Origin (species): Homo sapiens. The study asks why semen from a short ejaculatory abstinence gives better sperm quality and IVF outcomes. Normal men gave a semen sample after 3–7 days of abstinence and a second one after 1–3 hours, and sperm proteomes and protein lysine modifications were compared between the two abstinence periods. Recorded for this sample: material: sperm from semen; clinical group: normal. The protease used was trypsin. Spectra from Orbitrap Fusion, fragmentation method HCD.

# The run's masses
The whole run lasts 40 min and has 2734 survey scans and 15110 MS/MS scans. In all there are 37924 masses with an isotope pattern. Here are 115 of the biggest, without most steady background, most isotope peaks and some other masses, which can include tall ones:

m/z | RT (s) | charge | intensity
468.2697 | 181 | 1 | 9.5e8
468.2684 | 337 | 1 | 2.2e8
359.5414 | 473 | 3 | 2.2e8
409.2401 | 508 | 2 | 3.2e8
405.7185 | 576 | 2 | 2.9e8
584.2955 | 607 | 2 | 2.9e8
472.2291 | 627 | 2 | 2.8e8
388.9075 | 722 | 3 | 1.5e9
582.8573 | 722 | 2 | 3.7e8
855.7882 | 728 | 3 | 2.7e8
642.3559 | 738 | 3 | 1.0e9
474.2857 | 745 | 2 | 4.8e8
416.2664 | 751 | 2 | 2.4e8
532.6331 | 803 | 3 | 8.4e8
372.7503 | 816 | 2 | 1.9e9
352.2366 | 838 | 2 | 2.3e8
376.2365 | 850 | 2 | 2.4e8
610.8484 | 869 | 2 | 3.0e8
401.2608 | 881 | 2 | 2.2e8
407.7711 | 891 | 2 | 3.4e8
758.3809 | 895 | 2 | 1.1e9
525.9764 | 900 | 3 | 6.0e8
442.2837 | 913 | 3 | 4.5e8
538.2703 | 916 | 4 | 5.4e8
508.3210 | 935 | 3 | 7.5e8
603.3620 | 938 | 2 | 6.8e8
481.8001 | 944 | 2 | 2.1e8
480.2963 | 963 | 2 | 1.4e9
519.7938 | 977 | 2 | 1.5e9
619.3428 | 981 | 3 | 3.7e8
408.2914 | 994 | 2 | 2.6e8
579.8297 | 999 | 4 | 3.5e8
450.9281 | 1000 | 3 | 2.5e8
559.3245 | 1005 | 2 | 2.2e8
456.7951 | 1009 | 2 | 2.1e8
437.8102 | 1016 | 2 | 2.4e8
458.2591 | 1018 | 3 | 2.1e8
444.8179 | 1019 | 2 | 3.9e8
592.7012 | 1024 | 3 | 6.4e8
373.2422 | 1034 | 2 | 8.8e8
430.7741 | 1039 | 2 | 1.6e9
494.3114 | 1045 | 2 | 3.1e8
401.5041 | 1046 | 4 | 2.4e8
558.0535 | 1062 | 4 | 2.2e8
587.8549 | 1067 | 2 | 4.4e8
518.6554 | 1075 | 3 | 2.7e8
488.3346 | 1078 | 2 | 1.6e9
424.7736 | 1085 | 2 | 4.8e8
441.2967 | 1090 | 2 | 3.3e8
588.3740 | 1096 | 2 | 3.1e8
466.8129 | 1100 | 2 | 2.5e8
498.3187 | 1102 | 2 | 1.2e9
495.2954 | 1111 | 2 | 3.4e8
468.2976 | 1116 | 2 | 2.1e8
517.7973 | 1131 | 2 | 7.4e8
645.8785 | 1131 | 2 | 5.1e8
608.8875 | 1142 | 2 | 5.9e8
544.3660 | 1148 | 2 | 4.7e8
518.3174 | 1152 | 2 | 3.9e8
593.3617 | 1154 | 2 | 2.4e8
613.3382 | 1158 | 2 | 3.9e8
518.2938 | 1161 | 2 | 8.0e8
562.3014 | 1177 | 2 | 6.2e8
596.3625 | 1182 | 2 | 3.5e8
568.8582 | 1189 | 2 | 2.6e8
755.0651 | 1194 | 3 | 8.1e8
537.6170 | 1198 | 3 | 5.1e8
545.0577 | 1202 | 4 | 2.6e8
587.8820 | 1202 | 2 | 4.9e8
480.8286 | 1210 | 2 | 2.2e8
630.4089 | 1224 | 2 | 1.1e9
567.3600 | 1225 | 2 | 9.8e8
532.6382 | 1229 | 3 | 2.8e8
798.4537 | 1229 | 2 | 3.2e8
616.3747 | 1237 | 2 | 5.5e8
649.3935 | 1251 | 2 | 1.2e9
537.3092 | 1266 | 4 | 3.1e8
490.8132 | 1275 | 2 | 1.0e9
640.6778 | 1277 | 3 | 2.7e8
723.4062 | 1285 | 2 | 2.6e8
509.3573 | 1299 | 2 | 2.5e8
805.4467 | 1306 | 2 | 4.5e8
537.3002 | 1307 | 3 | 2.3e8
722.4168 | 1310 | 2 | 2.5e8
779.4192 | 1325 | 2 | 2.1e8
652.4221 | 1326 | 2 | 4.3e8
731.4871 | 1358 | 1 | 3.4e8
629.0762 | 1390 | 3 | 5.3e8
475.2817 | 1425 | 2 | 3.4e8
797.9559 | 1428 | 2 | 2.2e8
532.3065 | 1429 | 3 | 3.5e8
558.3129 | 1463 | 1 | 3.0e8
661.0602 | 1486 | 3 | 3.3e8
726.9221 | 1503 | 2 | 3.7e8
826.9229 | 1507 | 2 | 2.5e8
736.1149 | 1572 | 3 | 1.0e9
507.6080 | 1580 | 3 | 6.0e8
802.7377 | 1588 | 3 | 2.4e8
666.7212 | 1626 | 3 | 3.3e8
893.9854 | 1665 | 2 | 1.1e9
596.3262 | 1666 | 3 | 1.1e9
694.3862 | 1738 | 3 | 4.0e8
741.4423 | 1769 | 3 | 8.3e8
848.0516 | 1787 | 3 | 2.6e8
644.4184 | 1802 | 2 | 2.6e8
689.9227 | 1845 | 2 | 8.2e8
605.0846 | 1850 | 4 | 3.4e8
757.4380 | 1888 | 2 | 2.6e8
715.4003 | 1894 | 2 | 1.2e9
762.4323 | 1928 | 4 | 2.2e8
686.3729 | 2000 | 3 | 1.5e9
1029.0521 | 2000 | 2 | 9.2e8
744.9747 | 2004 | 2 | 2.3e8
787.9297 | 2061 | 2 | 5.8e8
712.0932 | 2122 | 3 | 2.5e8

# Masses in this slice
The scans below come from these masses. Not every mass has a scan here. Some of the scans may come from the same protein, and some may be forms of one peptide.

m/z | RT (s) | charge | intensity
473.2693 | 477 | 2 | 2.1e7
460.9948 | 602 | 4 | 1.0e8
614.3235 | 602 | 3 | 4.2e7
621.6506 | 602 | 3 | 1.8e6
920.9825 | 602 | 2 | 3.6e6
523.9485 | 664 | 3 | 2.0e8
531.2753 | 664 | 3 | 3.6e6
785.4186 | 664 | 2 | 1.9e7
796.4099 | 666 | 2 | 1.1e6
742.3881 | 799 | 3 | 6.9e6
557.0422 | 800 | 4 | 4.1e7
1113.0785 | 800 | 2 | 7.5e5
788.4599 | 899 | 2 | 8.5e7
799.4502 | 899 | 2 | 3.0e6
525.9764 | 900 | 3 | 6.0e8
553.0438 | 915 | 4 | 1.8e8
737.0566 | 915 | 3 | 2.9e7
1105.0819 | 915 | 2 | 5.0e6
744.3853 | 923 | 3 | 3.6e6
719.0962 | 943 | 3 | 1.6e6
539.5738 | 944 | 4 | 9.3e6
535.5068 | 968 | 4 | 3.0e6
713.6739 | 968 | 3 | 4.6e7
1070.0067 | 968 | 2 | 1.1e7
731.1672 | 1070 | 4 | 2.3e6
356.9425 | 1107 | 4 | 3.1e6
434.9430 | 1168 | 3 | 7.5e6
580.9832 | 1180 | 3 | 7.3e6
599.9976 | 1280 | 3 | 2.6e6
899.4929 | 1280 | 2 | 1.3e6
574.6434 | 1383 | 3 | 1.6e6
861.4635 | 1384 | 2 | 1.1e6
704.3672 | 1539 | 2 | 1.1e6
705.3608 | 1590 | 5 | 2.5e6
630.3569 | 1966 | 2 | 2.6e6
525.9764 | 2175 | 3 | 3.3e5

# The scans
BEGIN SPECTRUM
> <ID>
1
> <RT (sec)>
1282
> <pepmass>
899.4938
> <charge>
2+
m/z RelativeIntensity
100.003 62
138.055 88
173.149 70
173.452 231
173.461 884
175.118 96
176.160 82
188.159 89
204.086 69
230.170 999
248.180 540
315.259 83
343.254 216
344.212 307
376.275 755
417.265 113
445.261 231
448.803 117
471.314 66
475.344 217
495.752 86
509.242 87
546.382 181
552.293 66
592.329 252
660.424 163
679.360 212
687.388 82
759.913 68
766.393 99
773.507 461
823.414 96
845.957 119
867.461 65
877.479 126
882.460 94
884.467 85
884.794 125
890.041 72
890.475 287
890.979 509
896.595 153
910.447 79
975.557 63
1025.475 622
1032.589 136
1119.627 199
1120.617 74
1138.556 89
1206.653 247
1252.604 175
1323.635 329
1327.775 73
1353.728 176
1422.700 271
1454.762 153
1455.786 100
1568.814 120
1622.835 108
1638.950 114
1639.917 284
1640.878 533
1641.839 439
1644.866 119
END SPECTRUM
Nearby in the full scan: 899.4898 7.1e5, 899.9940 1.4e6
What each peak is: whole tag (230.170), b1 (344.212), y1 (376.275), a2 (417.265), b2 (445.261), y2 (475.344), y3 (546.382), b3 (592.329), y4 (660.424), b4 (679.360), b5 (766.393), y5 (773.507), b6 (823.414), precursor-NH3 2+ (890.979), b7 (910.447), y7 (975.557), b8 (1025.475), y8 (1032.589), y9 (1119.627), b9 (1138.556), y10 (1206.653), b10 (1252.604), b11 (1323.635), y11 (1353.728), b12 (1422.700), y12 (1454.762)
Likeliest peptide: [TMT6plex]-NTFSSGSDLNAVK[TMT6plex]
Match probability: 0.99

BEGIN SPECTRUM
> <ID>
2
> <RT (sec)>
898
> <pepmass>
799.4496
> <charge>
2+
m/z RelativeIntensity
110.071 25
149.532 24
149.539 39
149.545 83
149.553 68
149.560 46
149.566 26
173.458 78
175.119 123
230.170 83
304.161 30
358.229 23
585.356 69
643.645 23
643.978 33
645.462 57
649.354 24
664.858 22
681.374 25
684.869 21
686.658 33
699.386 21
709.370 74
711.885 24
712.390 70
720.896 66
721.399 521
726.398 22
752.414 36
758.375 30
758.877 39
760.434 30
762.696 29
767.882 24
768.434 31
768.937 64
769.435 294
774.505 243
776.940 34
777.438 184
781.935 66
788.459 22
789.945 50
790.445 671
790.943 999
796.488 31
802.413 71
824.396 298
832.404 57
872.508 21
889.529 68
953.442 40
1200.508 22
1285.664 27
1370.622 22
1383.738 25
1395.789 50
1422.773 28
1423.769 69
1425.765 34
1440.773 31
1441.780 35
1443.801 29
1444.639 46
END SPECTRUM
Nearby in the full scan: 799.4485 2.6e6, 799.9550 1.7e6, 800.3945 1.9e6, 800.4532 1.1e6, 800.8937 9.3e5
What each peak is: y1 (175.119), whole tag (230.170), b1 (358.229), y3 (645.462), a4 (681.374), b4 (709.370), b8 2+ (712.390), y4 (774.505), precursor-H2O 2+ (790.445), precursor-NH3 2+ (790.943), b5 (824.396), y5-NH3 (872.508), y5 (889.529), b6 (953.442), a8 (1395.789), b8 (1423.769)
Likeliest peptide: [TMT6plex]-QTVEDEK[TMT6plex]LR with a sodium ion in place of a proton (+21.982 Da) (unlocalised)
Match probability: 0.90

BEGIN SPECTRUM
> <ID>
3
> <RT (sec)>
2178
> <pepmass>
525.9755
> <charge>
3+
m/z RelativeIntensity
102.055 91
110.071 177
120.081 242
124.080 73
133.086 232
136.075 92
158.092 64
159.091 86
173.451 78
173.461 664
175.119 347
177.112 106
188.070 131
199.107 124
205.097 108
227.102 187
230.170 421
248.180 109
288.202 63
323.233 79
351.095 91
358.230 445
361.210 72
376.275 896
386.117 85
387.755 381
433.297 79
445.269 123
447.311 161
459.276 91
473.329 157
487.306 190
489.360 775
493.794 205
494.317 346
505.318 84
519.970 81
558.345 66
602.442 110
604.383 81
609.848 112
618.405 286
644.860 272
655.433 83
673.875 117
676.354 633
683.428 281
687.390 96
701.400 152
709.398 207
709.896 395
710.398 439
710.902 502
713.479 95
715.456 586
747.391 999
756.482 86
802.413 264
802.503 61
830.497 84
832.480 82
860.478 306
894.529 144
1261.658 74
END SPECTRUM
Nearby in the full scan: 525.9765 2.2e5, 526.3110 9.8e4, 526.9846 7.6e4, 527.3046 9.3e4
Against scan 2, the neutral mass is about 21.98 Da lighter. Shared peaks include that scan's b1 and y1. Shifted by that mass, divided by the ion's charge: that scan's b4 to 687.390, b5 to 802.413, b8 2+ to 701.400.
What each peak is: Imm-E (102.055), y1-NH3 (158.092), y1 (175.119), whole tag (230.170), y2 (288.202), y3 2+ (323.233), b1 (358.230), y4 2+ (387.755), y5 2+ (445.269), b2 (459.276), precursor-H2O 3+ (519.970), b3 (558.345), y8 2+ (609.848), b7 2+ (644.860), b4 (687.390), b8 2+ (701.400), b5 (802.413)
Likeliest peptide: [TMT6plex]-QTVEDEK[TMT6plex]LR
Match probability: 0.99

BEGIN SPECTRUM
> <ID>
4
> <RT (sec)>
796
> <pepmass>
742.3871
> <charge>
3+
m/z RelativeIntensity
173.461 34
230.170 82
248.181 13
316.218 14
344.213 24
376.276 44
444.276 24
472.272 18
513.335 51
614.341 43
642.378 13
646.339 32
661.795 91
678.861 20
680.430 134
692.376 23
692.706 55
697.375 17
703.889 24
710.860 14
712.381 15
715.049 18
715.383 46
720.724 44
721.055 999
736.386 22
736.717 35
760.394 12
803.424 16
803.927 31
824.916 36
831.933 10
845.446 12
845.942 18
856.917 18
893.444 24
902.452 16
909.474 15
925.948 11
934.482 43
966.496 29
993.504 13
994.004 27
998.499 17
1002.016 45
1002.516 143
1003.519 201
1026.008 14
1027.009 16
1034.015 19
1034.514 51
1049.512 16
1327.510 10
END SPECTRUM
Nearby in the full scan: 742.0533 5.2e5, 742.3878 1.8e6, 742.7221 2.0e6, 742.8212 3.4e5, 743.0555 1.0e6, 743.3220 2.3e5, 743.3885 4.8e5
What each peak is: whole tag (230.170), a1 (316.218), b1 (344.213), y1 (376.276), a2 (444.276), b2 (472.272), y2 (513.335), y3 (642.378), b7 2+ (646.339), y7 2+ (703.889), b8 2+ (710.860), precursor-CH4SO 3+ (721.055), precursor-H2O 3+ (736.386), precursor-NH3 3+ (736.717), y9 2+ (803.927), b10 2+ (856.917), y5 (934.482), y6 (1049.512)
Likeliest peptide: [TMT6plex]-NQM[Oxidation]AEK[TMT6plex]DEYEHK[TMT6plex]
Match probability: 0.99

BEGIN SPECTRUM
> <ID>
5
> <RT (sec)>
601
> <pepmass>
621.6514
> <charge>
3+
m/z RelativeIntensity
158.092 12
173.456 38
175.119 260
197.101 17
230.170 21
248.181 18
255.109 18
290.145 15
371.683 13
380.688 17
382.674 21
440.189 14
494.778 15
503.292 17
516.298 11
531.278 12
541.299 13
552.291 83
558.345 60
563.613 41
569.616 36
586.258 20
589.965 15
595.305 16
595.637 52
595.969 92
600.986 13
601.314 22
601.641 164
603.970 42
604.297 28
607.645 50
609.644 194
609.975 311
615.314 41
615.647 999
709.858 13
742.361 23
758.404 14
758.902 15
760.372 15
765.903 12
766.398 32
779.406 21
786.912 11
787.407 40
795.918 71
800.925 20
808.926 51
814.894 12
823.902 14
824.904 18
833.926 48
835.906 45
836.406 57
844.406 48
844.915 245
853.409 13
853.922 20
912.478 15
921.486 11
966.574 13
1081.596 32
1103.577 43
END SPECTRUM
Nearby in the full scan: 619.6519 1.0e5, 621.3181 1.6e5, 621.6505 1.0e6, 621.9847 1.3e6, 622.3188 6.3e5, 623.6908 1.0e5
What each peak is: y1-NH3 (158.092), y1 (175.119), whole tag (230.170), y2 (290.145), y6-H2O 2+ (371.683), y6 2+ (380.688), b4 2+ (494.778), b5 2+ (552.291), precursor-H2O 3+ (615.647), y6-H2O (742.361), y6 (760.372), b9 2+ (787.407), b10-H2O 2+ (835.906), b10-NH3 2+ (836.406), b10 2+ (844.915), b5 (1103.577)
Likeliest peptide: [TMT6plex]-YK[TMT6plex]SEDEANRDR and a sodium ion in place of a proton (+21.982 Da), position not fixed by the fragments
Match probability: 0.30

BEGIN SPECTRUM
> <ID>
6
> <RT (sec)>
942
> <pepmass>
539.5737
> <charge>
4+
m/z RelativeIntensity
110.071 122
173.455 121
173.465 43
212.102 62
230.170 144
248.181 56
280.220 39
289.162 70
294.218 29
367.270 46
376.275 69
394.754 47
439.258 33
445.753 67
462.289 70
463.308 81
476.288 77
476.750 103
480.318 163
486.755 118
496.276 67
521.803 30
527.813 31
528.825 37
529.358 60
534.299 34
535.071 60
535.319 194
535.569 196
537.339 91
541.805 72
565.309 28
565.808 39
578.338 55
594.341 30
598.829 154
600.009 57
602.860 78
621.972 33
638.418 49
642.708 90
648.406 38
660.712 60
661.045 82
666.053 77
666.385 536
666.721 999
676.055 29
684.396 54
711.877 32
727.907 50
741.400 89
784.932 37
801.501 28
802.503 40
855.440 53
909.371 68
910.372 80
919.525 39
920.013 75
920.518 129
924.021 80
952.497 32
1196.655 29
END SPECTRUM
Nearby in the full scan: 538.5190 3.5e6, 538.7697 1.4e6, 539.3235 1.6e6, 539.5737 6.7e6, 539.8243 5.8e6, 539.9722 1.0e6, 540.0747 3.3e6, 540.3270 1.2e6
What each peak is: whole tag (230.170), b1 2+ (294.218), y2 2+ (367.270), y1 (376.275), b3 2+ (394.754), b4 2+ (476.288), y4 2+ (480.318), y5-NH3 2+ (528.825), precursor-H2O 4+ (535.071), precursor-NH3 4+ (535.319), precursor-NH3 4+ isotope (535.569), y5 2+ (537.339), b5 2+ (541.805), y6-NH3 2+ (594.341), b6 2+ (598.829), y6 2+ (602.860), y7 2+ (684.396), b8 2+ (711.877), y8 2+ (727.907), y9 2+ (784.932), b6 (1196.655)
Likeliest peptide: [TMT6plex]-K[TMT6plex]NSYMNPEK[TMT6plex]K[TMT6plex]
Match probability: 0.99
Looks chimeric with: [TMT6plex]-VISHPNYDSK[TMT6plex] [z=3] - y2 (463.308), b3 (529.358), y3 (578.338), y4 (741.400), y5 (855.440), y6 (952.497)

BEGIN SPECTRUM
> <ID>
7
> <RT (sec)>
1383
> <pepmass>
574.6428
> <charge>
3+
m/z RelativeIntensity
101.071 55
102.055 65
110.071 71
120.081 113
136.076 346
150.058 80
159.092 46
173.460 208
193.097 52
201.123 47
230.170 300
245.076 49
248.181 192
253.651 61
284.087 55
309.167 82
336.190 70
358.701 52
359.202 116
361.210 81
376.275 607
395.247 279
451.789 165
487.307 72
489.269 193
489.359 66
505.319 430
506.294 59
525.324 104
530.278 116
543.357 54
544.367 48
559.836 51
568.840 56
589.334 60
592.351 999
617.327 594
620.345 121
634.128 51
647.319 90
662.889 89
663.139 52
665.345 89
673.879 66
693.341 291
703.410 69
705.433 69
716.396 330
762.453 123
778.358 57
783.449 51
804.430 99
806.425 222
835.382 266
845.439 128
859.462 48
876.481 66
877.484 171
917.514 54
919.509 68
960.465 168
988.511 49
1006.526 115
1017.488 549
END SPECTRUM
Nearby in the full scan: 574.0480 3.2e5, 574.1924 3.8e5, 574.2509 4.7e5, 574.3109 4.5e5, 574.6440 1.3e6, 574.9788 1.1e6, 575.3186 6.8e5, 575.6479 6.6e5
What each peak is: Imm-Q (101.071), Imm-E (102.055), internal-LS (201.123), whole tag (230.170), internal-EN[Deamidated] (245.076), b1 (361.210), y1 (376.275), y2-H2O (487.307), b2 (489.269), y2 (505.319), a3 (589.334), y3 (592.351), b3 (617.327), y4 (705.433), b4 (716.396), y5 (762.453), b5 (845.439), y6 (877.484), b6 (960.465), y7-H2O (988.511), y7 (1006.526), b7 (1017.488)
Likeliest peptide: [TMT6plex]-MQQVEN[Deamidated]GLSEK[TMT6plex]
Match probability: 0.99

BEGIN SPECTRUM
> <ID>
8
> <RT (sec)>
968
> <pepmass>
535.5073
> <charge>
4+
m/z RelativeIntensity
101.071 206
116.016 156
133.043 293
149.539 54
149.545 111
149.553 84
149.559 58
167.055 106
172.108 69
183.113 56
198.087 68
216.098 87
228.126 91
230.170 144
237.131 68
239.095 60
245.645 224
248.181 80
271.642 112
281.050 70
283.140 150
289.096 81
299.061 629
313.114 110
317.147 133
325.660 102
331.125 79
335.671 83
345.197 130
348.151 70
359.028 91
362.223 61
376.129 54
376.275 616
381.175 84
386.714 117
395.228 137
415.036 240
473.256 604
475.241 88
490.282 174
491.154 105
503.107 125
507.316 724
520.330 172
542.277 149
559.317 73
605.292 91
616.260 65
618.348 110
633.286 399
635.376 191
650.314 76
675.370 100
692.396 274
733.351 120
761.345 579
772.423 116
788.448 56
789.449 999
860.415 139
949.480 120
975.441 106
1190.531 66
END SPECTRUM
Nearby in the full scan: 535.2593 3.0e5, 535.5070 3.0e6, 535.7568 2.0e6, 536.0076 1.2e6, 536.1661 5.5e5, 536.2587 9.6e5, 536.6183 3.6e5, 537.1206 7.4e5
What each peak is: Imm-Q (101.071), Imm-C(cam) (133.043), internal-SQ-H2O (198.087), internal-SQ (216.098), whole tag (230.170), internal-PGQ (283.140), internal-QC[Carbamidomethyl] (289.096), internal-DSQ-H2O (313.114), internal-DSQ (331.125), b1 (345.197), internal-SQC[Carbamidomethyl] (376.129), y1 (376.275), y5-NH3 2+ (386.714), y5 2+ (395.228), b2 (473.256), y6 2+ (475.241), internal-DSQC[Carbamidomethyl] (491.154), y2 (507.316), a3 (605.292), b3-NH3 (616.260), y3-NH3 (618.348), b3 (633.286), y3 (635.376), y4-NH3 (675.370), y4 (692.396), a4 (733.351), b4 (761.345), y5-NH3 (772.423), y5 (789.449), b5 (860.415), y6 (949.480), b6 (975.441), b8 (1190.531)
Likeliest peptide: [TMT6plex]-DQC[Carbamidomethyl]QVDSQC[Carbamidomethyl]PGQMK[TMT6plex]
Match probability: 0.99

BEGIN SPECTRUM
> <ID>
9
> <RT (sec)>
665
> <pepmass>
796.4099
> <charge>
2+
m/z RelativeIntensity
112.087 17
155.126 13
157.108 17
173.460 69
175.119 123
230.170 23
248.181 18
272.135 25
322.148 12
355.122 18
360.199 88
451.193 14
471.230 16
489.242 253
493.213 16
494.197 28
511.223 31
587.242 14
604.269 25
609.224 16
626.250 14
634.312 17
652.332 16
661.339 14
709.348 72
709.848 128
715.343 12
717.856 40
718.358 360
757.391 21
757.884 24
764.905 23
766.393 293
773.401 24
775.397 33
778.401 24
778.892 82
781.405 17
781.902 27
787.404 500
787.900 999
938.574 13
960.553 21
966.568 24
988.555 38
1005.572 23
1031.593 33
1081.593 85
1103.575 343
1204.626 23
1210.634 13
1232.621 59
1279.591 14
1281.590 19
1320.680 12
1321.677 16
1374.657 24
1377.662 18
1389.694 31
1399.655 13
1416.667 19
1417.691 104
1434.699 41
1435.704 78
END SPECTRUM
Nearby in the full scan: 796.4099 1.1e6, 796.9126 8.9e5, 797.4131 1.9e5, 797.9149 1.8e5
What each peak is: Imm-R-NH3 (112.087), y1-H2O (157.108), y1 (175.119), whole tag (230.170), y2-NH3 (272.135), y3 (360.199), y4-H2O (471.230), y4 (489.242), y5-NH3 (587.242), y5 (604.269), b7 2+ (652.332), b8 2+ (709.348), precursor-H2O 2+ (787.404), precursor-NH3 2+ (787.900), a4 (960.553), b4 (988.555), b5 (1103.575), a6 (1204.626), b6 (1232.621), a8 (1389.694), b8 (1417.691)
Likeliest peptide: [TMT6plex]-YK[TMT6plex]SEDEANR with a sodium ion in place of a proton (+21.982 Da); the site is not settled
Match probability: 0.90

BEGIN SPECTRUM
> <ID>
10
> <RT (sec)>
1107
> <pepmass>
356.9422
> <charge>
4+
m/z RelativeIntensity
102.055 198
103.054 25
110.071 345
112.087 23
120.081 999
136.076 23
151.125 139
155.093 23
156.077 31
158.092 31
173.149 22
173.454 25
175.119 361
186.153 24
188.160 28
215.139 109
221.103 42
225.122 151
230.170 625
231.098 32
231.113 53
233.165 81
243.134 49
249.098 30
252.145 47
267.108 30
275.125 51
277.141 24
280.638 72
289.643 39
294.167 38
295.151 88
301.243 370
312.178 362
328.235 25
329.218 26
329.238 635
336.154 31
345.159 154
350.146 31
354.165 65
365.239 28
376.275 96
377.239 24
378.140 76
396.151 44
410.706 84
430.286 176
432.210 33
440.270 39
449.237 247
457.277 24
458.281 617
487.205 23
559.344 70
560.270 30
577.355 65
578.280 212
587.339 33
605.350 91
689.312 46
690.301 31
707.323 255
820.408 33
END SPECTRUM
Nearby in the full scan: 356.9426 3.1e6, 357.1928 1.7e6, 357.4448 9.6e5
What each peak is: Imm-E (102.055), Imm-H (110.071), Imm-R-NH3 (112.087), Imm-F (120.081), y1-NH3 (158.092), y1 (175.119), internal-LE-CO (215.139), y3 2+ (225.122), whole tag (230.170), internal-LE (243.134), internal-EH-H2O (249.098), internal-EH (267.108), internal-HH (275.125), y4-H2O 2+ (280.638), y4 2+ (289.643), y2-H2O (294.167), y2-NH3 (295.151), a1 (301.243), y2 (312.178), b1 (329.238), y5-H2O 2+ (345.159), y5 2+ (354.165), internal-EEH-H2O (378.140), internal-EEH (396.151), y6 2+ (410.706), a2 (430.286), y3-NH3 (432.210), b2-H2O (440.270), y3 (449.237), b2 (458.281), y4-H2O (560.270), a3 (577.355), y4 (578.280), b3-H2O (587.339), b3 (605.350), y5-H2O (689.312), y5-NH3 (690.301), y5 (707.323), y6 (820.408)
Likeliest peptide: [TMT6plex]-VEFLEEHHR
Match probability: 0.99

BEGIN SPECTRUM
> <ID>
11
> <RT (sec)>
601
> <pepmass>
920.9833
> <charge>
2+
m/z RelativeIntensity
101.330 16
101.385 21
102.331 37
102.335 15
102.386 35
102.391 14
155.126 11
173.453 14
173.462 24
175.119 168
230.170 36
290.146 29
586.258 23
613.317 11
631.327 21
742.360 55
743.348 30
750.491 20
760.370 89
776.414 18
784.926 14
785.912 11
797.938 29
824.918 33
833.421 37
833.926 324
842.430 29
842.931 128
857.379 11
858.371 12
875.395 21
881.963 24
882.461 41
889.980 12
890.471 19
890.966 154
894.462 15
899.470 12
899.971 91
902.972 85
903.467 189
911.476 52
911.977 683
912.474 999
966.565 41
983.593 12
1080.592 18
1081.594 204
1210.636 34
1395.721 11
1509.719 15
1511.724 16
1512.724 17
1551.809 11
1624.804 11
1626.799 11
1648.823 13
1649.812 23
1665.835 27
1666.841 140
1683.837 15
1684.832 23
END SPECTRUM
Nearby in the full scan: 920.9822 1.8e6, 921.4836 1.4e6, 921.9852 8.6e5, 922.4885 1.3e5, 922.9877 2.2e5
Against scan 9, the neutral mass is about 249.15 Da heavier. Recurring here: scan 9's y1. Shifted by that mass, divided by the ion's charge: that scan's b8 to 1666.841 (b10 here), b8 2+ to 833.926 (b10 2+ here).
What each peak is: y1 (175.119), whole tag (230.170), y2 (290.146), y5-H2O (613.317), y5 (631.327), y6-H2O (742.360), y6-NH3 (743.348), b2 (750.491), y6 (760.370), b9 2+ (776.414), b10-H2O 2+ (824.918), b10 2+ (833.926), y7-H2O (857.379), y7-NH3 (858.371), y7 (875.395), precursor-H2O 2+ (911.977), precursor-NH3 2+ (912.474), b4 (966.565), b5 (1081.594), b6 (1210.636), b8 (1395.721), b9 (1551.809), b10-H2O (1648.823), b10-NH3 (1649.812), b10 (1666.841)
Likeliest peptide: [TMT6plex]-YK[TMT6plex]SEDEANRDR
Match probability: 0.99

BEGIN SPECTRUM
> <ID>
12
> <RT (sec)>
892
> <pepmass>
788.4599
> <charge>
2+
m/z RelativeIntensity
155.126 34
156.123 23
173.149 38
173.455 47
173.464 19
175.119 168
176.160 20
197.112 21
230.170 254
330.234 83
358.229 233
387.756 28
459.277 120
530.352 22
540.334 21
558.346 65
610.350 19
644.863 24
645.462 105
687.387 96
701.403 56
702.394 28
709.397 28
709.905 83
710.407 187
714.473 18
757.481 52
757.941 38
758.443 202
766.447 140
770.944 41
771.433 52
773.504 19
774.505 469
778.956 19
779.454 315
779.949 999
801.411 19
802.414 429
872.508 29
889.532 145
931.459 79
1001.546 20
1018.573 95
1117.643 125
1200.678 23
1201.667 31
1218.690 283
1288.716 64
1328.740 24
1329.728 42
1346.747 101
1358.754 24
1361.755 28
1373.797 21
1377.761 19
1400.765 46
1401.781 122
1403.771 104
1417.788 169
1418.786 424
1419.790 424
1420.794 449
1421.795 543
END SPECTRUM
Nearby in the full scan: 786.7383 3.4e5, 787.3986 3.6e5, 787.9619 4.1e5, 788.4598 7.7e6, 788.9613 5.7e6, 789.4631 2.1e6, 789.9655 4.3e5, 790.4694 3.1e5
The same neutral mass as scan 3, in a different charge state, but 21 min earlier. The peaks in common include that scan's b2, b3, b4, b5, b7 2+, b8 2+, y1 and y4 2+.
What each peak is: y1 (175.119), whole tag (230.170), a1 (330.234), b1 (358.229), y4 2+ (387.756), b2 (459.277), a3 (530.352), b3-H2O (540.334), b3 (558.346), b7 2+ (644.863), y3 (645.462), b4 (687.387), b8 2+ (701.403), y4-NH3 (757.481), y4 (774.505), precursor-H2O 2+ (779.454), precursor-NH3 2+ (779.949), b5 (802.414), y5-NH3 (872.508), y5 (889.532), b6 (931.459), y6-NH3 (1001.546), y6 (1018.573), y7 (1117.643), y8-H2O (1200.678), y8-NH3 (1201.667), y8 (1218.690), b7 (1288.716)
Likeliest peptide: [TMT6plex]-QTVEDEK[TMT6plex]LR
Match probability: 0.99

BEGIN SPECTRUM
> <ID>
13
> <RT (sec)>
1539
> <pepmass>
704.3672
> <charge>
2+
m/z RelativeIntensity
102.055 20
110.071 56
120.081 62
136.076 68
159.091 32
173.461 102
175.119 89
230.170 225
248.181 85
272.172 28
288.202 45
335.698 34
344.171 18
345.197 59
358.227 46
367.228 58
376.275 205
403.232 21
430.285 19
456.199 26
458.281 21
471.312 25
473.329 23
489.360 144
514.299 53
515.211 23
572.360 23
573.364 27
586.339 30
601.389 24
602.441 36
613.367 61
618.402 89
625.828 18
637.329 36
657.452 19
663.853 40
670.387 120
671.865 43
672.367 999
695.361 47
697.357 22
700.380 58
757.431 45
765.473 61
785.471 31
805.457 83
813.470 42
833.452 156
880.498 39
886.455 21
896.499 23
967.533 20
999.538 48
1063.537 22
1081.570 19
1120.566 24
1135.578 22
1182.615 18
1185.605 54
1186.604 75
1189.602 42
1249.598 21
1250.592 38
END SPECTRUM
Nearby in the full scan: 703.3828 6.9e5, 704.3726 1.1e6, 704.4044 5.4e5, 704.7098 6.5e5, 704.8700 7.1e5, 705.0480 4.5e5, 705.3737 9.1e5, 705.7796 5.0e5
What each peak is: Imm-W (159.091), y1 (175.119), whole tag (230.170), y2-NH3 (344.171), b1 (345.197), a2 (430.285), b2 (458.281), b3 (586.339), precursor-CH4SO 2+ (672.367), precursor-H2O 2+ (695.361), b4 (700.380), a5 (785.471), b5 (813.470), y7-CH4SO (886.455), b6-CH4SO (896.499), y8-CH4SO (999.538), y8 (1063.537)
Likeliest peptide: [TMT6plex]-DLQNLM[Oxidation]SWR
Match probability: 0.90
Looks chimeric with: [TMT6plex]-HFVGYPTNSDFELK[TMT6plex] [z=3] - y1 (376.275), y2 (489.360), b2 (514.299), b3 (613.367), y3 (618.402), b4 (670.387), y4 (765.473), b5 (833.452), y5 (880.498), y6 (967.533), y7 (1081.570), y8 (1182.615)

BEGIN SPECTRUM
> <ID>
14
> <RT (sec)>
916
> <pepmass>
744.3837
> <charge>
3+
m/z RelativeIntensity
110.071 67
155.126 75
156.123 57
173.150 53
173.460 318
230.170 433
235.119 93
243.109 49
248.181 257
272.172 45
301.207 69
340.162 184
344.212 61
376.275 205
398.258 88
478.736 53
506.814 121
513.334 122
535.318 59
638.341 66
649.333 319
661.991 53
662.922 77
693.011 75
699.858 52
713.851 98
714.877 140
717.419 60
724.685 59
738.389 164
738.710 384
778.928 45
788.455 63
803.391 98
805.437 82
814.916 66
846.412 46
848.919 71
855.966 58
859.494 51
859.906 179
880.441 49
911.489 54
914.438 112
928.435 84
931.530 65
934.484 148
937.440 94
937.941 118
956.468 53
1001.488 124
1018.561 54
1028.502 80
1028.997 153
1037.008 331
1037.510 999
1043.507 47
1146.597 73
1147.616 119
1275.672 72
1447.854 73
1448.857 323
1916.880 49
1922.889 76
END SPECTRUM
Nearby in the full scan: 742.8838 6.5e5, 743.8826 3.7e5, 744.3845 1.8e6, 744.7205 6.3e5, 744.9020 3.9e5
Compared with scan 4, the neutral mass is about 5.99 Da heavier. Shared peaks include scan 4's b1, y1 and y2. Moved by the same mass, divided by the ion's charge: scan 4's b8 2+ to 713.851, b10 2+ to 859.906.
What each peak is: Imm-H (110.071), whole tag (230.170), b1 (344.212), y1 (376.275), y5 2+ (478.736), y2 (513.334), b7 2+ (638.341), b8 2+ (713.851), y7 2+ (714.877), precursor-NH3 3+ (738.710), b5 (803.391), y4 (805.437), y9 2+ (814.916), b10 2+ (859.906), y10 2+ (880.441), b11 2+ (928.435), y5 (956.468), b7 (1275.672)
Likeliest peptide: [TMT6plex]-NQMAEK[TMT6plex]DEYEHK[TMT6plex], carrying a sodium ion in place of a proton (+21.982 Da) at an undetermined site
Match probability: 0.90

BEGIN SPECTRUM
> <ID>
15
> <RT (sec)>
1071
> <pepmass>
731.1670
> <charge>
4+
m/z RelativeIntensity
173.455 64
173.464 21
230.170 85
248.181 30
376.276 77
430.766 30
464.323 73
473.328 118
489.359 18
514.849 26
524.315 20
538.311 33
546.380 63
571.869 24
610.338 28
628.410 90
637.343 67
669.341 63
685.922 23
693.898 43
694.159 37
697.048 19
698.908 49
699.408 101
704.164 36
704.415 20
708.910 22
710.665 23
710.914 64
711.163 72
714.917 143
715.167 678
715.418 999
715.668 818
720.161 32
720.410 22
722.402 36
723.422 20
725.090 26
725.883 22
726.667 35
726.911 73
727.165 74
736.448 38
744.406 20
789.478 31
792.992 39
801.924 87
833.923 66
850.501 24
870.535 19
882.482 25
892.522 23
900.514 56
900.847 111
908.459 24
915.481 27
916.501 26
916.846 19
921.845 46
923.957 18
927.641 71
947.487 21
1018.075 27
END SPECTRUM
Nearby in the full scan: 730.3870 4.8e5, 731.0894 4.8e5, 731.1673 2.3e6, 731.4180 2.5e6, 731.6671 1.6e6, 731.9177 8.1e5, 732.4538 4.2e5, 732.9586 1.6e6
What each peak is: whole tag (230.170), y1 (376.276), b4 2+ (430.766), y4 2+ (464.323), y2 (473.328), y5 2+ (514.849), b6 2+ (538.311), y6 2+ (571.869), y7 2+ (628.410), b8 2+ (669.341), y8 2+ (685.922), precursor-CH4SO 4+ (715.167), precursor-CH4SO 4+ isotope (715.418), precursor-CH4SO 4+ 2nd isotope (715.668), b9 2+ (725.883), precursor-H2O 4+ (726.667), precursor-NH3 4+ (726.911), precursor-NH3 4+ isotope (727.165), y9 2+ (736.448), y10 2+ (792.992), b11 2+ (833.923), y11 2+ (850.501), y4 (927.641), b13 2+ (947.487)
Likeliest peptide: [TMT6plex]-GK[TMT6plex]SESQM[Oxidation]DITDINTPK[TMT6plex]PK[TMT6plex]
Match probability: 0.99

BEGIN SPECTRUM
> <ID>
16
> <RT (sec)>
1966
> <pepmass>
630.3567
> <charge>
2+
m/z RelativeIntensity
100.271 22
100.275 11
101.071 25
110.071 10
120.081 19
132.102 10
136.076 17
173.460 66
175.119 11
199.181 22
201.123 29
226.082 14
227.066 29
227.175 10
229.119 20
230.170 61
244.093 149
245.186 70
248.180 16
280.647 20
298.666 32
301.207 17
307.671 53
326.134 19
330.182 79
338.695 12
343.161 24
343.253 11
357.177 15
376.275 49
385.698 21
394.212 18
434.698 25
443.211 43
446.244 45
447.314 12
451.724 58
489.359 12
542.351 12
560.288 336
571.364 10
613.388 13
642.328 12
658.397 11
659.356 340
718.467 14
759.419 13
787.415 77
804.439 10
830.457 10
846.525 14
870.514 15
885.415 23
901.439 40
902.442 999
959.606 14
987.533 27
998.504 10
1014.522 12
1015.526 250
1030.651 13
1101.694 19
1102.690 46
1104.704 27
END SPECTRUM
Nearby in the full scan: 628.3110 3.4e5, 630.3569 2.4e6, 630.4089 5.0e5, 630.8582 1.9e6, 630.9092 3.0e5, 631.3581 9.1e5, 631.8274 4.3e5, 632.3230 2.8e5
What each peak is: Imm-Q (101.071), y1 (132.102), internal-DL-CO (201.123), internal-EN-H2O (226.082), y2-H2O (227.175), internal-DL (229.119), whole tag (230.170), internal-EN (244.093), y2 (245.186), internal-ENV (343.161), internal-QDL (357.177), b2 (446.244), b3 (560.288), b4-NH3 (642.328), b4 (659.356), a5 (759.419), b5 (787.415), b6-NH3 (885.415), b6 (902.442), a7 (987.533), b7-NH3 (998.504), b7 (1015.526)
Likeliest peptide: [TMT6plex]-SENVQDLLL
Match probability: 0.99

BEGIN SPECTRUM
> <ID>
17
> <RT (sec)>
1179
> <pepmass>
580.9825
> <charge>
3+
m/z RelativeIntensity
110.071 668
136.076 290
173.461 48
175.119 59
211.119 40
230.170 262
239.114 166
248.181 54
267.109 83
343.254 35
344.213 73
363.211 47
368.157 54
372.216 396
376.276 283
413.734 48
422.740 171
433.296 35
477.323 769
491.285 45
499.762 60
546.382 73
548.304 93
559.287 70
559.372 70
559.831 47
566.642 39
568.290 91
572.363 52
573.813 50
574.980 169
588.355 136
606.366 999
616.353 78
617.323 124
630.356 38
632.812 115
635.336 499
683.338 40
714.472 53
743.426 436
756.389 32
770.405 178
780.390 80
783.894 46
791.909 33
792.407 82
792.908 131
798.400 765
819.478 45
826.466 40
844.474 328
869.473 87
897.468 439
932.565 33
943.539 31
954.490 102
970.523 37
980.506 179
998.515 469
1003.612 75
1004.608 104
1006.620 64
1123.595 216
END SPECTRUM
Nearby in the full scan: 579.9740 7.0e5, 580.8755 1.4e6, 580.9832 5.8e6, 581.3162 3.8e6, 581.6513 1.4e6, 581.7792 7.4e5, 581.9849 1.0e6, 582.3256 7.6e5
What each peak is: Imm-H (110.071), Imm-Y (136.076), internal-TH-CO (211.119), whole tag (230.170), internal-TH (239.114), internal-HE (267.109), b1 (344.213), y4-H2O 2+ (363.211), internal-THE (368.157), y4 2+ (372.216), y1 (376.276), y5-H2O 2+ (413.734), y5 2+ (422.740), y2 (477.323), b2 (491.285), b3 (548.304), b8-H2O 2+ (559.287), b8 2+ (568.290), precursor-H2O 3+ (574.980), y3-H2O (588.355), y3 (606.366), b4-H2O (617.323), b9 2+ (632.812), b4 (635.336), b10 2+ (683.338), y4 (743.426), a5 (770.405), b5-H2O (780.390), b5 (798.400), y5-H2O (826.466), y5 (844.474), a6 (869.473), b6 (897.468), y6 (943.539), a7 (970.523), b7-H2O (980.506), b7 (998.515)
Likeliest peptide: [TMT6plex]-NFGSYVTHETK[TMT6plex]
Match probability: 0.99

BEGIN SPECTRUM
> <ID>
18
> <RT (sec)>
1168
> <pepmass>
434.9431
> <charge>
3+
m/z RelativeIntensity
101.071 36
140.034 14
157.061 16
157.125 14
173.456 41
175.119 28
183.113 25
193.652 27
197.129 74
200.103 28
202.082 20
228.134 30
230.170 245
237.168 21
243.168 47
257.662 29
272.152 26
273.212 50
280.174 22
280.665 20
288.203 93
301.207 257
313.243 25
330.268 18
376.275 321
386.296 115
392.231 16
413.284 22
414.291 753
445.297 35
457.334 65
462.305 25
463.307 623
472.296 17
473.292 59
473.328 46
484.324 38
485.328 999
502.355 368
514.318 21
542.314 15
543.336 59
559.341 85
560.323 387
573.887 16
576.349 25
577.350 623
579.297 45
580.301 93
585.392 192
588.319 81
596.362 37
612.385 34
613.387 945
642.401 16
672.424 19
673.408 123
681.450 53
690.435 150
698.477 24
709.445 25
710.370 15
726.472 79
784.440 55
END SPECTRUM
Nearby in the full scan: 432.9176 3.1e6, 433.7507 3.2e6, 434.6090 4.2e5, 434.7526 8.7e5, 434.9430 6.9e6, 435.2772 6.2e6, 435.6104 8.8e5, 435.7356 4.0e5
What each peak is: Imm-Q (101.071), internal-AQ (200.103), internal-NS (202.082), internal-LN (228.134), whole tag (230.170), a1 (273.212), y3-H2O 2+ (280.174), y3-NH3 2+ (280.665), b1 (301.207), y1 (376.275), a2 (386.296), b2 (414.291), y2-H2O (445.297), a3 (457.334), y2 (463.307), b3 (485.328), y3-H2O (559.341), y3-NH3 (560.323), y3 (577.350), a4 (585.392), b4-NH3 (596.362), b4 (613.387), y4-H2O (672.424), y4-NH3 (673.408), y4 (690.435), a5 (698.477), b5-NH3 (709.445), b5 (726.472)
Likeliest peptide: [TMT6plex]-AIAQLNSK[TMT6plex]
Match probability: 0.99

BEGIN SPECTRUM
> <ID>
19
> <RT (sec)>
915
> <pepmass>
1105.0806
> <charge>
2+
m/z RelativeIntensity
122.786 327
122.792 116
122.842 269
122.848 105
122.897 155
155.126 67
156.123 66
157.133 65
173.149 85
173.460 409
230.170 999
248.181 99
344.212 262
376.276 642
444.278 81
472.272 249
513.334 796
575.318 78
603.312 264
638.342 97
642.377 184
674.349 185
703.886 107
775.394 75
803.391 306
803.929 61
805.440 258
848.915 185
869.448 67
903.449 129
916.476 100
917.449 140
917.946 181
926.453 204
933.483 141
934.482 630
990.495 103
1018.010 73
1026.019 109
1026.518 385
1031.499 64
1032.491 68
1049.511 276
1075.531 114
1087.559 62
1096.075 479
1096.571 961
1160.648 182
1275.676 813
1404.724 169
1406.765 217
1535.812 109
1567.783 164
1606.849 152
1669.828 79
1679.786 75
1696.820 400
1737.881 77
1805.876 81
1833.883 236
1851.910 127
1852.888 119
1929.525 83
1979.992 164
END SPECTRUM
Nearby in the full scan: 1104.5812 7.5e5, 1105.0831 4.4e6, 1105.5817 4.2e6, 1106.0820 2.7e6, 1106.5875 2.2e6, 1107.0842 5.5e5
Against scan 4, the neutral mass is about 15.99 Da lighter. Recurring here: scan 4's b2, y1, y2, y3, y5, y6, y7 2+ and y9 2+. Moved by the same mass, divided by the ion's charge: that scan's b7 2+ to 638.342, b10 2+ to 848.915.
What each peak is: whole tag (230.170), b1 (344.212), y1 (376.276), a2 (444.278), b2 (472.272), y2 (513.334), a3 (575.318), b3 (603.312), b7 2+ (638.342), y3 (642.377), b4 (674.349), y7 2+ (703.886), b9-H2O 2+ (775.394), b5 (803.391), y9 2+ (803.929), y4 (805.440), b10 2+ (848.915), y10 2+ (869.448), y5-H2O (916.476), b11 2+ (917.449), b11 2+ isotope (917.946), y11 2+ (933.483), y5 (934.482), y6-H2O (1031.499), y6-NH3 (1032.491), y6 (1049.511), precursor-H2O 2+ (1096.075), precursor-NH3 2+ (1096.571), b6 (1160.648), b7 (1275.676), b8 (1404.724), y7 (1406.765), y8 (1535.812), b9 (1567.783), y9 (1606.849), b10-NH3 (1679.786), b10 (1696.820), y10 (1737.881), b11 (1833.883)
Likeliest peptide: [TMT6plex]-NQMAEK[TMT6plex]DEYEHK[TMT6plex]
Match probability: 0.99

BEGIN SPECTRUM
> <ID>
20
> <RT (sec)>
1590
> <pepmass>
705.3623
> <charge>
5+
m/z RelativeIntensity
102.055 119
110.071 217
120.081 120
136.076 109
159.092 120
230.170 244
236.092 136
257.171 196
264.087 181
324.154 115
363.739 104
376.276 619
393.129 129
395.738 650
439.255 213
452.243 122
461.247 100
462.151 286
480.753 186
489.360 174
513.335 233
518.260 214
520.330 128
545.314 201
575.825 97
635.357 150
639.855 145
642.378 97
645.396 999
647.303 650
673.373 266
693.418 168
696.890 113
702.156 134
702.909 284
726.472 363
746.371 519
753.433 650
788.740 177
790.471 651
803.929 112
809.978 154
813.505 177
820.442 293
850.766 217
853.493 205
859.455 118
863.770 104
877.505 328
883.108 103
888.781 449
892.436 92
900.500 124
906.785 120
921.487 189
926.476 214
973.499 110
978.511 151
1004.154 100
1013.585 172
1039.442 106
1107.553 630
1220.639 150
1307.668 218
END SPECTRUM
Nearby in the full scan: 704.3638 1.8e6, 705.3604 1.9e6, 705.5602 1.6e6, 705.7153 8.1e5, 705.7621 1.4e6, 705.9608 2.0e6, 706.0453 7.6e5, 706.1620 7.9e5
Compared with scan 19, the neutral mass is about 1313.63 Da heavier. The peaks in common include that scan's y1, y2, y3 and y9 2+.
What each peak is: Imm-E (102.055), Imm-H (110.071), Imm-Y (136.076), Imm-W (159.092), whole tag (230.170), y2 2+ (257.171), y1 (376.276), y2 (513.335), b2 (518.260), y3 (642.378), b3 (647.303), internal-AEK[TMT6plex]D (673.373), b4 (746.371), y15 3+ (788.740), y9 2+ (803.929), y16 3+ (850.766), b5 (859.455), b17 3+ (863.770), y17 3+ (888.781), b18 3+ (906.785), y18 3+ (926.476), b6 (973.499), b20 3+ (1004.154)
Likeliest peptide: [TMT6plex]-C[Carbamidomethyl]QEVINWLDRNQMAEK[TMT6plex]DEYEHK[TMT6plex]
Match probability: 0.99

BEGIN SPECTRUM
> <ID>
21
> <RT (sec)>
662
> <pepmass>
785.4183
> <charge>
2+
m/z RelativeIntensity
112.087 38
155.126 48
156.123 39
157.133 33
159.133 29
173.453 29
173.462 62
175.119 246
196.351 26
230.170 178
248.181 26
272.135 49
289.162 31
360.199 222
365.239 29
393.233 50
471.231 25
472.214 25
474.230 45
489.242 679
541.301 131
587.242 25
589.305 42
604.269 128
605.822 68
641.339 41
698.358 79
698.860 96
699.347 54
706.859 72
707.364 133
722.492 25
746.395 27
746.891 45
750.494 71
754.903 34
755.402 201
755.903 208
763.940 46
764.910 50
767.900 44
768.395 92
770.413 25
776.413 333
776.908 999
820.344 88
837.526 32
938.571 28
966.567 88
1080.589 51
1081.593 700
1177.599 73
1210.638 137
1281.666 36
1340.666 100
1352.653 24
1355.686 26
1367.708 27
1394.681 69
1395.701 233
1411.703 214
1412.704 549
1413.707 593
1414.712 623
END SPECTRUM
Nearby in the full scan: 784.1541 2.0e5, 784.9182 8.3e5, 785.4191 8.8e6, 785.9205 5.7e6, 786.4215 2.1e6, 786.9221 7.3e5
Against scan 9, the neutral mass is about 21.98 Da lighter. Shared peaks include that scan's y1, y3, y4 and y5. Moved by the same mass, divided by the ion's charge: that scan's b4 to 966.567, b5 to 1081.593, b6 to 1210.638, b7 2+ to 641.339, b8 2+ to 698.358.
What each peak is: Imm-R-NH3 (112.087), y1 (175.119), whole tag (230.170), y2-NH3 (272.135), y2 (289.162), y3 (360.199), a1 (365.239), b1 (393.233), y4-H2O (471.231), y4-NH3 (472.214), y4 (489.242), b5 2+ (541.301), y5-NH3 (587.242), y8 2+ (589.305), y5 (604.269), b6 2+ (605.822), b7 2+ (641.339), b8 2+ (698.358), b8 2+ isotope (698.860), a2 (722.492), b2 (750.494), precursor-H2O 2+ (776.413), precursor-NH3 2+ (776.908), y7 (820.344), b3 (837.526), a4 (938.571), b4 (966.567), b5 (1081.593), y8 (1177.599), b6 (1210.638), b7 (1281.666)
Likeliest peptide: [TMT6plex]-YK[TMT6plex]SEDEANR
Match probability: 0.99

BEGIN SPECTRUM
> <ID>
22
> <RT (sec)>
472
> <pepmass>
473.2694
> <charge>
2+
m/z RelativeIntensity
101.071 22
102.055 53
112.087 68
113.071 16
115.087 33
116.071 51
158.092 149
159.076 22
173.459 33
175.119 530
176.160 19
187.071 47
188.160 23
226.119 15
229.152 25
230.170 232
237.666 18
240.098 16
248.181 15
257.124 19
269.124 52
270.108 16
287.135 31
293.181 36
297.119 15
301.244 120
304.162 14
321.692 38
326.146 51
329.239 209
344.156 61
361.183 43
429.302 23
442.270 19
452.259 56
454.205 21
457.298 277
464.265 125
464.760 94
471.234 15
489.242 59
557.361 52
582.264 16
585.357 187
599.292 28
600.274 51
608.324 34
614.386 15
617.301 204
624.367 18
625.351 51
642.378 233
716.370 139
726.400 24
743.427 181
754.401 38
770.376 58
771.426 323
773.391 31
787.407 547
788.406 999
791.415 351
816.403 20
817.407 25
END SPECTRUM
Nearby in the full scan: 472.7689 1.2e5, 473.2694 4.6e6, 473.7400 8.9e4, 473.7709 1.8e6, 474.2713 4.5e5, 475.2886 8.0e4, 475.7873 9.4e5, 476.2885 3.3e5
What each peak is: Imm-Q (101.071), Imm-E (102.055), Imm-R-NH3 (112.087), y1-NH3 (158.092), internal-GE-CO (159.076), y1 (175.119), internal-GE (187.071), whole tag (230.170), internal-AGQ (257.124), y2-NH3 (287.135), a1 (301.244), y2 (304.162), b1 (329.239), y3-NH3 (344.156), y3 (361.183), a3 (429.302), b3 (457.298), precursor-H2O 2+ (464.265), precursor-NH3 2+ (464.760), y4-H2O (471.234), y4 (489.242), a4 (557.361), b4 (585.357), y6-H2O (599.292), y6-NH3 (600.274), a5 (614.386), y6 (617.301), b5-H2O (624.367), b5-NH3 (625.351), b5 (642.378), a6 (743.427), b6-NH3 (754.401), b6 (771.426)
Likeliest peptide: [TMT6plex]-VAGQGER
Match probability: 0.98

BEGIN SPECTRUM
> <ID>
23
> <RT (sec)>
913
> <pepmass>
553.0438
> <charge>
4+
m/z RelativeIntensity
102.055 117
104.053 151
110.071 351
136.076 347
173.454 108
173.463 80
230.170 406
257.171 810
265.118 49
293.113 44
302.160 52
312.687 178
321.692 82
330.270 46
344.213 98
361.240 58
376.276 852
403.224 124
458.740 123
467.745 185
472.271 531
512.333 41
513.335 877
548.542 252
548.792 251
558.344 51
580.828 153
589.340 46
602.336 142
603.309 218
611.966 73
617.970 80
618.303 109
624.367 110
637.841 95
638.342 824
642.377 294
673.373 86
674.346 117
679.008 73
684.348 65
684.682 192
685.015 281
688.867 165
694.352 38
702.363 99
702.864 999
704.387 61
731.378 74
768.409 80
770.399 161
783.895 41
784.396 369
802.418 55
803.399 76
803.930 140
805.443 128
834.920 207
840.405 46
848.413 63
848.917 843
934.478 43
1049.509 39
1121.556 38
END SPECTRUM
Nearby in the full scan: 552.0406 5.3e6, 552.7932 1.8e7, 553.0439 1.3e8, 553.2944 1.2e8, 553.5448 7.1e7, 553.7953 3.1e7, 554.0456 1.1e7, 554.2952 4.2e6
The same neutral mass as scan 19, in a different charge state and at about the same time. Shared peaks include that scan's b10 2+, y1, y2, y3, y4, y5, y6 and y9 2+.
What each peak is: Imm-E (102.055), Imm-M (104.053), Imm-H (110.071), Imm-Y (136.076), whole tag (230.170), y2 2+ (257.171), internal-EY-CO (265.118), internal-EY (293.113), y3-H2O 2+ (312.687), y3 2+ (321.692), b1 (344.213), y1 (376.276), y4 2+ (403.224), y5-H2O 2+ (458.740), y5 2+ (467.745), b2 (472.271), y2 (513.335), precursor-H2O 4+ (548.542), precursor-NH3 4+ (548.792), internal-AEK[TMT6plex] (558.344), b6 2+ (580.828), internal-EK[TMT6plex]D (602.336), b3 (603.309), b11 3+ (611.966), y3-H2O (624.367), b7 2+ (638.342), y3 (642.377), internal-AEK[TMT6plex]D (673.373), b4 (674.346), b8-NH3 2+ (694.352), b8 2+ (702.864), internal-EK[TMT6plex]DE (731.378), y8 2+ (768.409), b9 2+ (784.396), b5 (803.399), y9 2+ (803.930), y4 (805.443), b10-NH3 2+ (840.405), b10 2+ (848.917), y5 (934.478), y6 (1049.509)
Likeliest peptide: [TMT6plex]-NQMAEK[TMT6plex]DEYEHK[TMT6plex]
Match probability: 0.99

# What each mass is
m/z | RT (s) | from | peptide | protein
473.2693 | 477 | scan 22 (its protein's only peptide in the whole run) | [TMT6plex]-VAGQGER | ITGAV (or a close relative) (rests on one peptide)
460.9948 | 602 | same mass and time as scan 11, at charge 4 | [TMT6plex]-YK[TMT6plex]SEDEANRDR | HSPA2
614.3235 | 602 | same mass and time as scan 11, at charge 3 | [TMT6plex]-YK[TMT6plex]SEDEANRDR | HSPA2
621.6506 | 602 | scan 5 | [TMT6plex]-YK[TMT6plex]SEDEANRDR + a sodium ion in place of a proton (+21.982 Da) (site open) (only a guess) | HSPA2, if the peptide is right
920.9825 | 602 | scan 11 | [TMT6plex]-YK[TMT6plex]SEDEANRDR | HSPA2
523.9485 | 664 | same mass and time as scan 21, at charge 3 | [TMT6plex]-YK[TMT6plex]SEDEANR | HSPA2
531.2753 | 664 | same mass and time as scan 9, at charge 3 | [TMT6plex]-YK[TMT6plex]SEDEANR, carrying a sodium ion in place of a proton (+21.982 Da) at an undetermined site | HSPA2
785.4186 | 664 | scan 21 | [TMT6plex]-YK[TMT6plex]SEDEANR | HSPA2
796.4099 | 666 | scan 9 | [TMT6plex]-YK[TMT6plex]SEDEANR with a sodium ion in place of a proton (+21.982 Da); the site is not settled | HSPA2
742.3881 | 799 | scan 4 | [TMT6plex]-NQM[Oxidation]AEK[TMT6plex]DEYEHK[TMT6plex] | HSPA2
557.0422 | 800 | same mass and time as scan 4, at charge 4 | [TMT6plex]-NQM[Oxidation]AEK[TMT6plex]DEYEHK[TMT6plex] | HSPA2
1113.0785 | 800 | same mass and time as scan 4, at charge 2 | [TMT6plex]-NQM[Oxidation]AEK[TMT6plex]DEYEHK[TMT6plex] | HSPA2
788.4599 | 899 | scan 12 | [TMT6plex]-QTVEDEK[TMT6plex]LR | HSPA2
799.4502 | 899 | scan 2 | [TMT6plex]-QTVEDEK[TMT6plex]LR plus a sodium ion in place of a proton (+21.982 Da), site not determined | HSPA2
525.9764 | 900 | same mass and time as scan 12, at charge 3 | [TMT6plex]-QTVEDEK[TMT6plex]LR | HSPA2
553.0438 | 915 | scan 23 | [TMT6plex]-NQMAEK[TMT6plex]DEYEHK[TMT6plex] | HSPA2
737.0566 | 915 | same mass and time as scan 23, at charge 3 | [TMT6plex]-NQMAEK[TMT6plex]DEYEHK[TMT6plex] | HSPA2
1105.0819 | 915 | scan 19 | [TMT6plex]-NQMAEK[TMT6plex]DEYEHK[TMT6plex] | HSPA2
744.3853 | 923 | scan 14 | [TMT6plex]-NQMAEK[TMT6plex]DEYEHK[TMT6plex] with a sodium ion in place of a proton (+21.982 Da) (unlocalised) | HSPA2
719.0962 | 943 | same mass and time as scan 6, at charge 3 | [TMT6plex]-K[TMT6plex]NSYMNPEK[TMT6plex]K[TMT6plex] | MME
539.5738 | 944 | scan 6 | [TMT6plex]-K[TMT6plex]NSYMNPEK[TMT6plex]K[TMT6plex] | MME
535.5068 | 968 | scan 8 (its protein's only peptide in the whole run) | [TMT6plex]-DQC[Carbamidomethyl]QVDSQC[Carbamidomethyl]PGQMK[TMT6plex] | WFDC2 (rests on one peptide)
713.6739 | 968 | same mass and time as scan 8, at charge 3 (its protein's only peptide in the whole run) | [TMT6plex]-DQC[Carbamidomethyl]QVDSQC[Carbamidomethyl]PGQMK[TMT6plex] | WFDC2 (rests on one peptide)
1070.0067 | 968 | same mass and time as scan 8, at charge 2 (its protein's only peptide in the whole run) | [TMT6plex]-DQC[Carbamidomethyl]QVDSQC[Carbamidomethyl]PGQMK[TMT6plex] | WFDC2 (rests on one peptide)
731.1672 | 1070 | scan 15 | [TMT6plex]-GK[TMT6plex]SESQM[Oxidation]DITDINTPK[TMT6plex]PK[TMT6plex] | MME
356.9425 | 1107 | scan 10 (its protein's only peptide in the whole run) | [TMT6plex]-VEFLEEHHR | CFAP206 (rests on one peptide)
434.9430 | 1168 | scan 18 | [TMT6plex]-AIAQLNSK[TMT6plex] | MME
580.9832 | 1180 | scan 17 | [TMT6plex]-NFGSYVTHETK[TMT6plex] | DYNLL1 (or a close relative)
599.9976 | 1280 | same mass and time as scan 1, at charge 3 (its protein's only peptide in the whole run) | [TMT6plex]-NTFSSGSDLNAVK[TMT6plex] | ECHDC1 (rests on one peptide)
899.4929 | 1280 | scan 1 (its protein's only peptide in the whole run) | [TMT6plex]-NTFSSGSDLNAVK[TMT6plex] | ECHDC1 (rests on one peptide)
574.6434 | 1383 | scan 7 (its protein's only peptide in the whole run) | [TMT6plex]-MQQVEN[Deamidated]GLSEK[TMT6plex] | SERPINA5 (rests on one peptide)
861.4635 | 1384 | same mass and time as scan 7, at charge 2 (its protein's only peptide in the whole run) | [TMT6plex]-MQQVEN[Deamidated]GLSEK[TMT6plex] | SERPINA5 (rests on one peptide)
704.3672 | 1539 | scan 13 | [TMT6plex]-DLQNLM[Oxidation]SWR | MME
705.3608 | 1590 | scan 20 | [TMT6plex]-C[Carbamidomethyl]QEVINWLDRNQMAEK[TMT6plex]DEYEHK[TMT6plex] | HSPA2
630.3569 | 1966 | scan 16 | [TMT6plex]-SENVQDLLL | HSPA2 (or a close relative)
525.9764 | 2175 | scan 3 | [TMT6plex]-QTVEDEK[TMT6plex]LR | HSPA2

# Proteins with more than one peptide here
- Scans 2, 3, 4, 9, 11, 12, 14, 16, 19, 20, 21 and 23: 6 peptides of Heat shock-related 70 kDa protein 2 (HSPA2, P54652). These scans cover residues 388-396, 528-538, 554-562 and 577-598 of its 639 residues. 1 of the peptides could also come from a close relative. Scan 5 may belong here too.
- Scans 6, 13, 15 and 18: 4 peptides of Neprilysin (MME, P08473). These scans cover residues 2-19, 187-194, 366-374 and 737-746 of its 750 residues.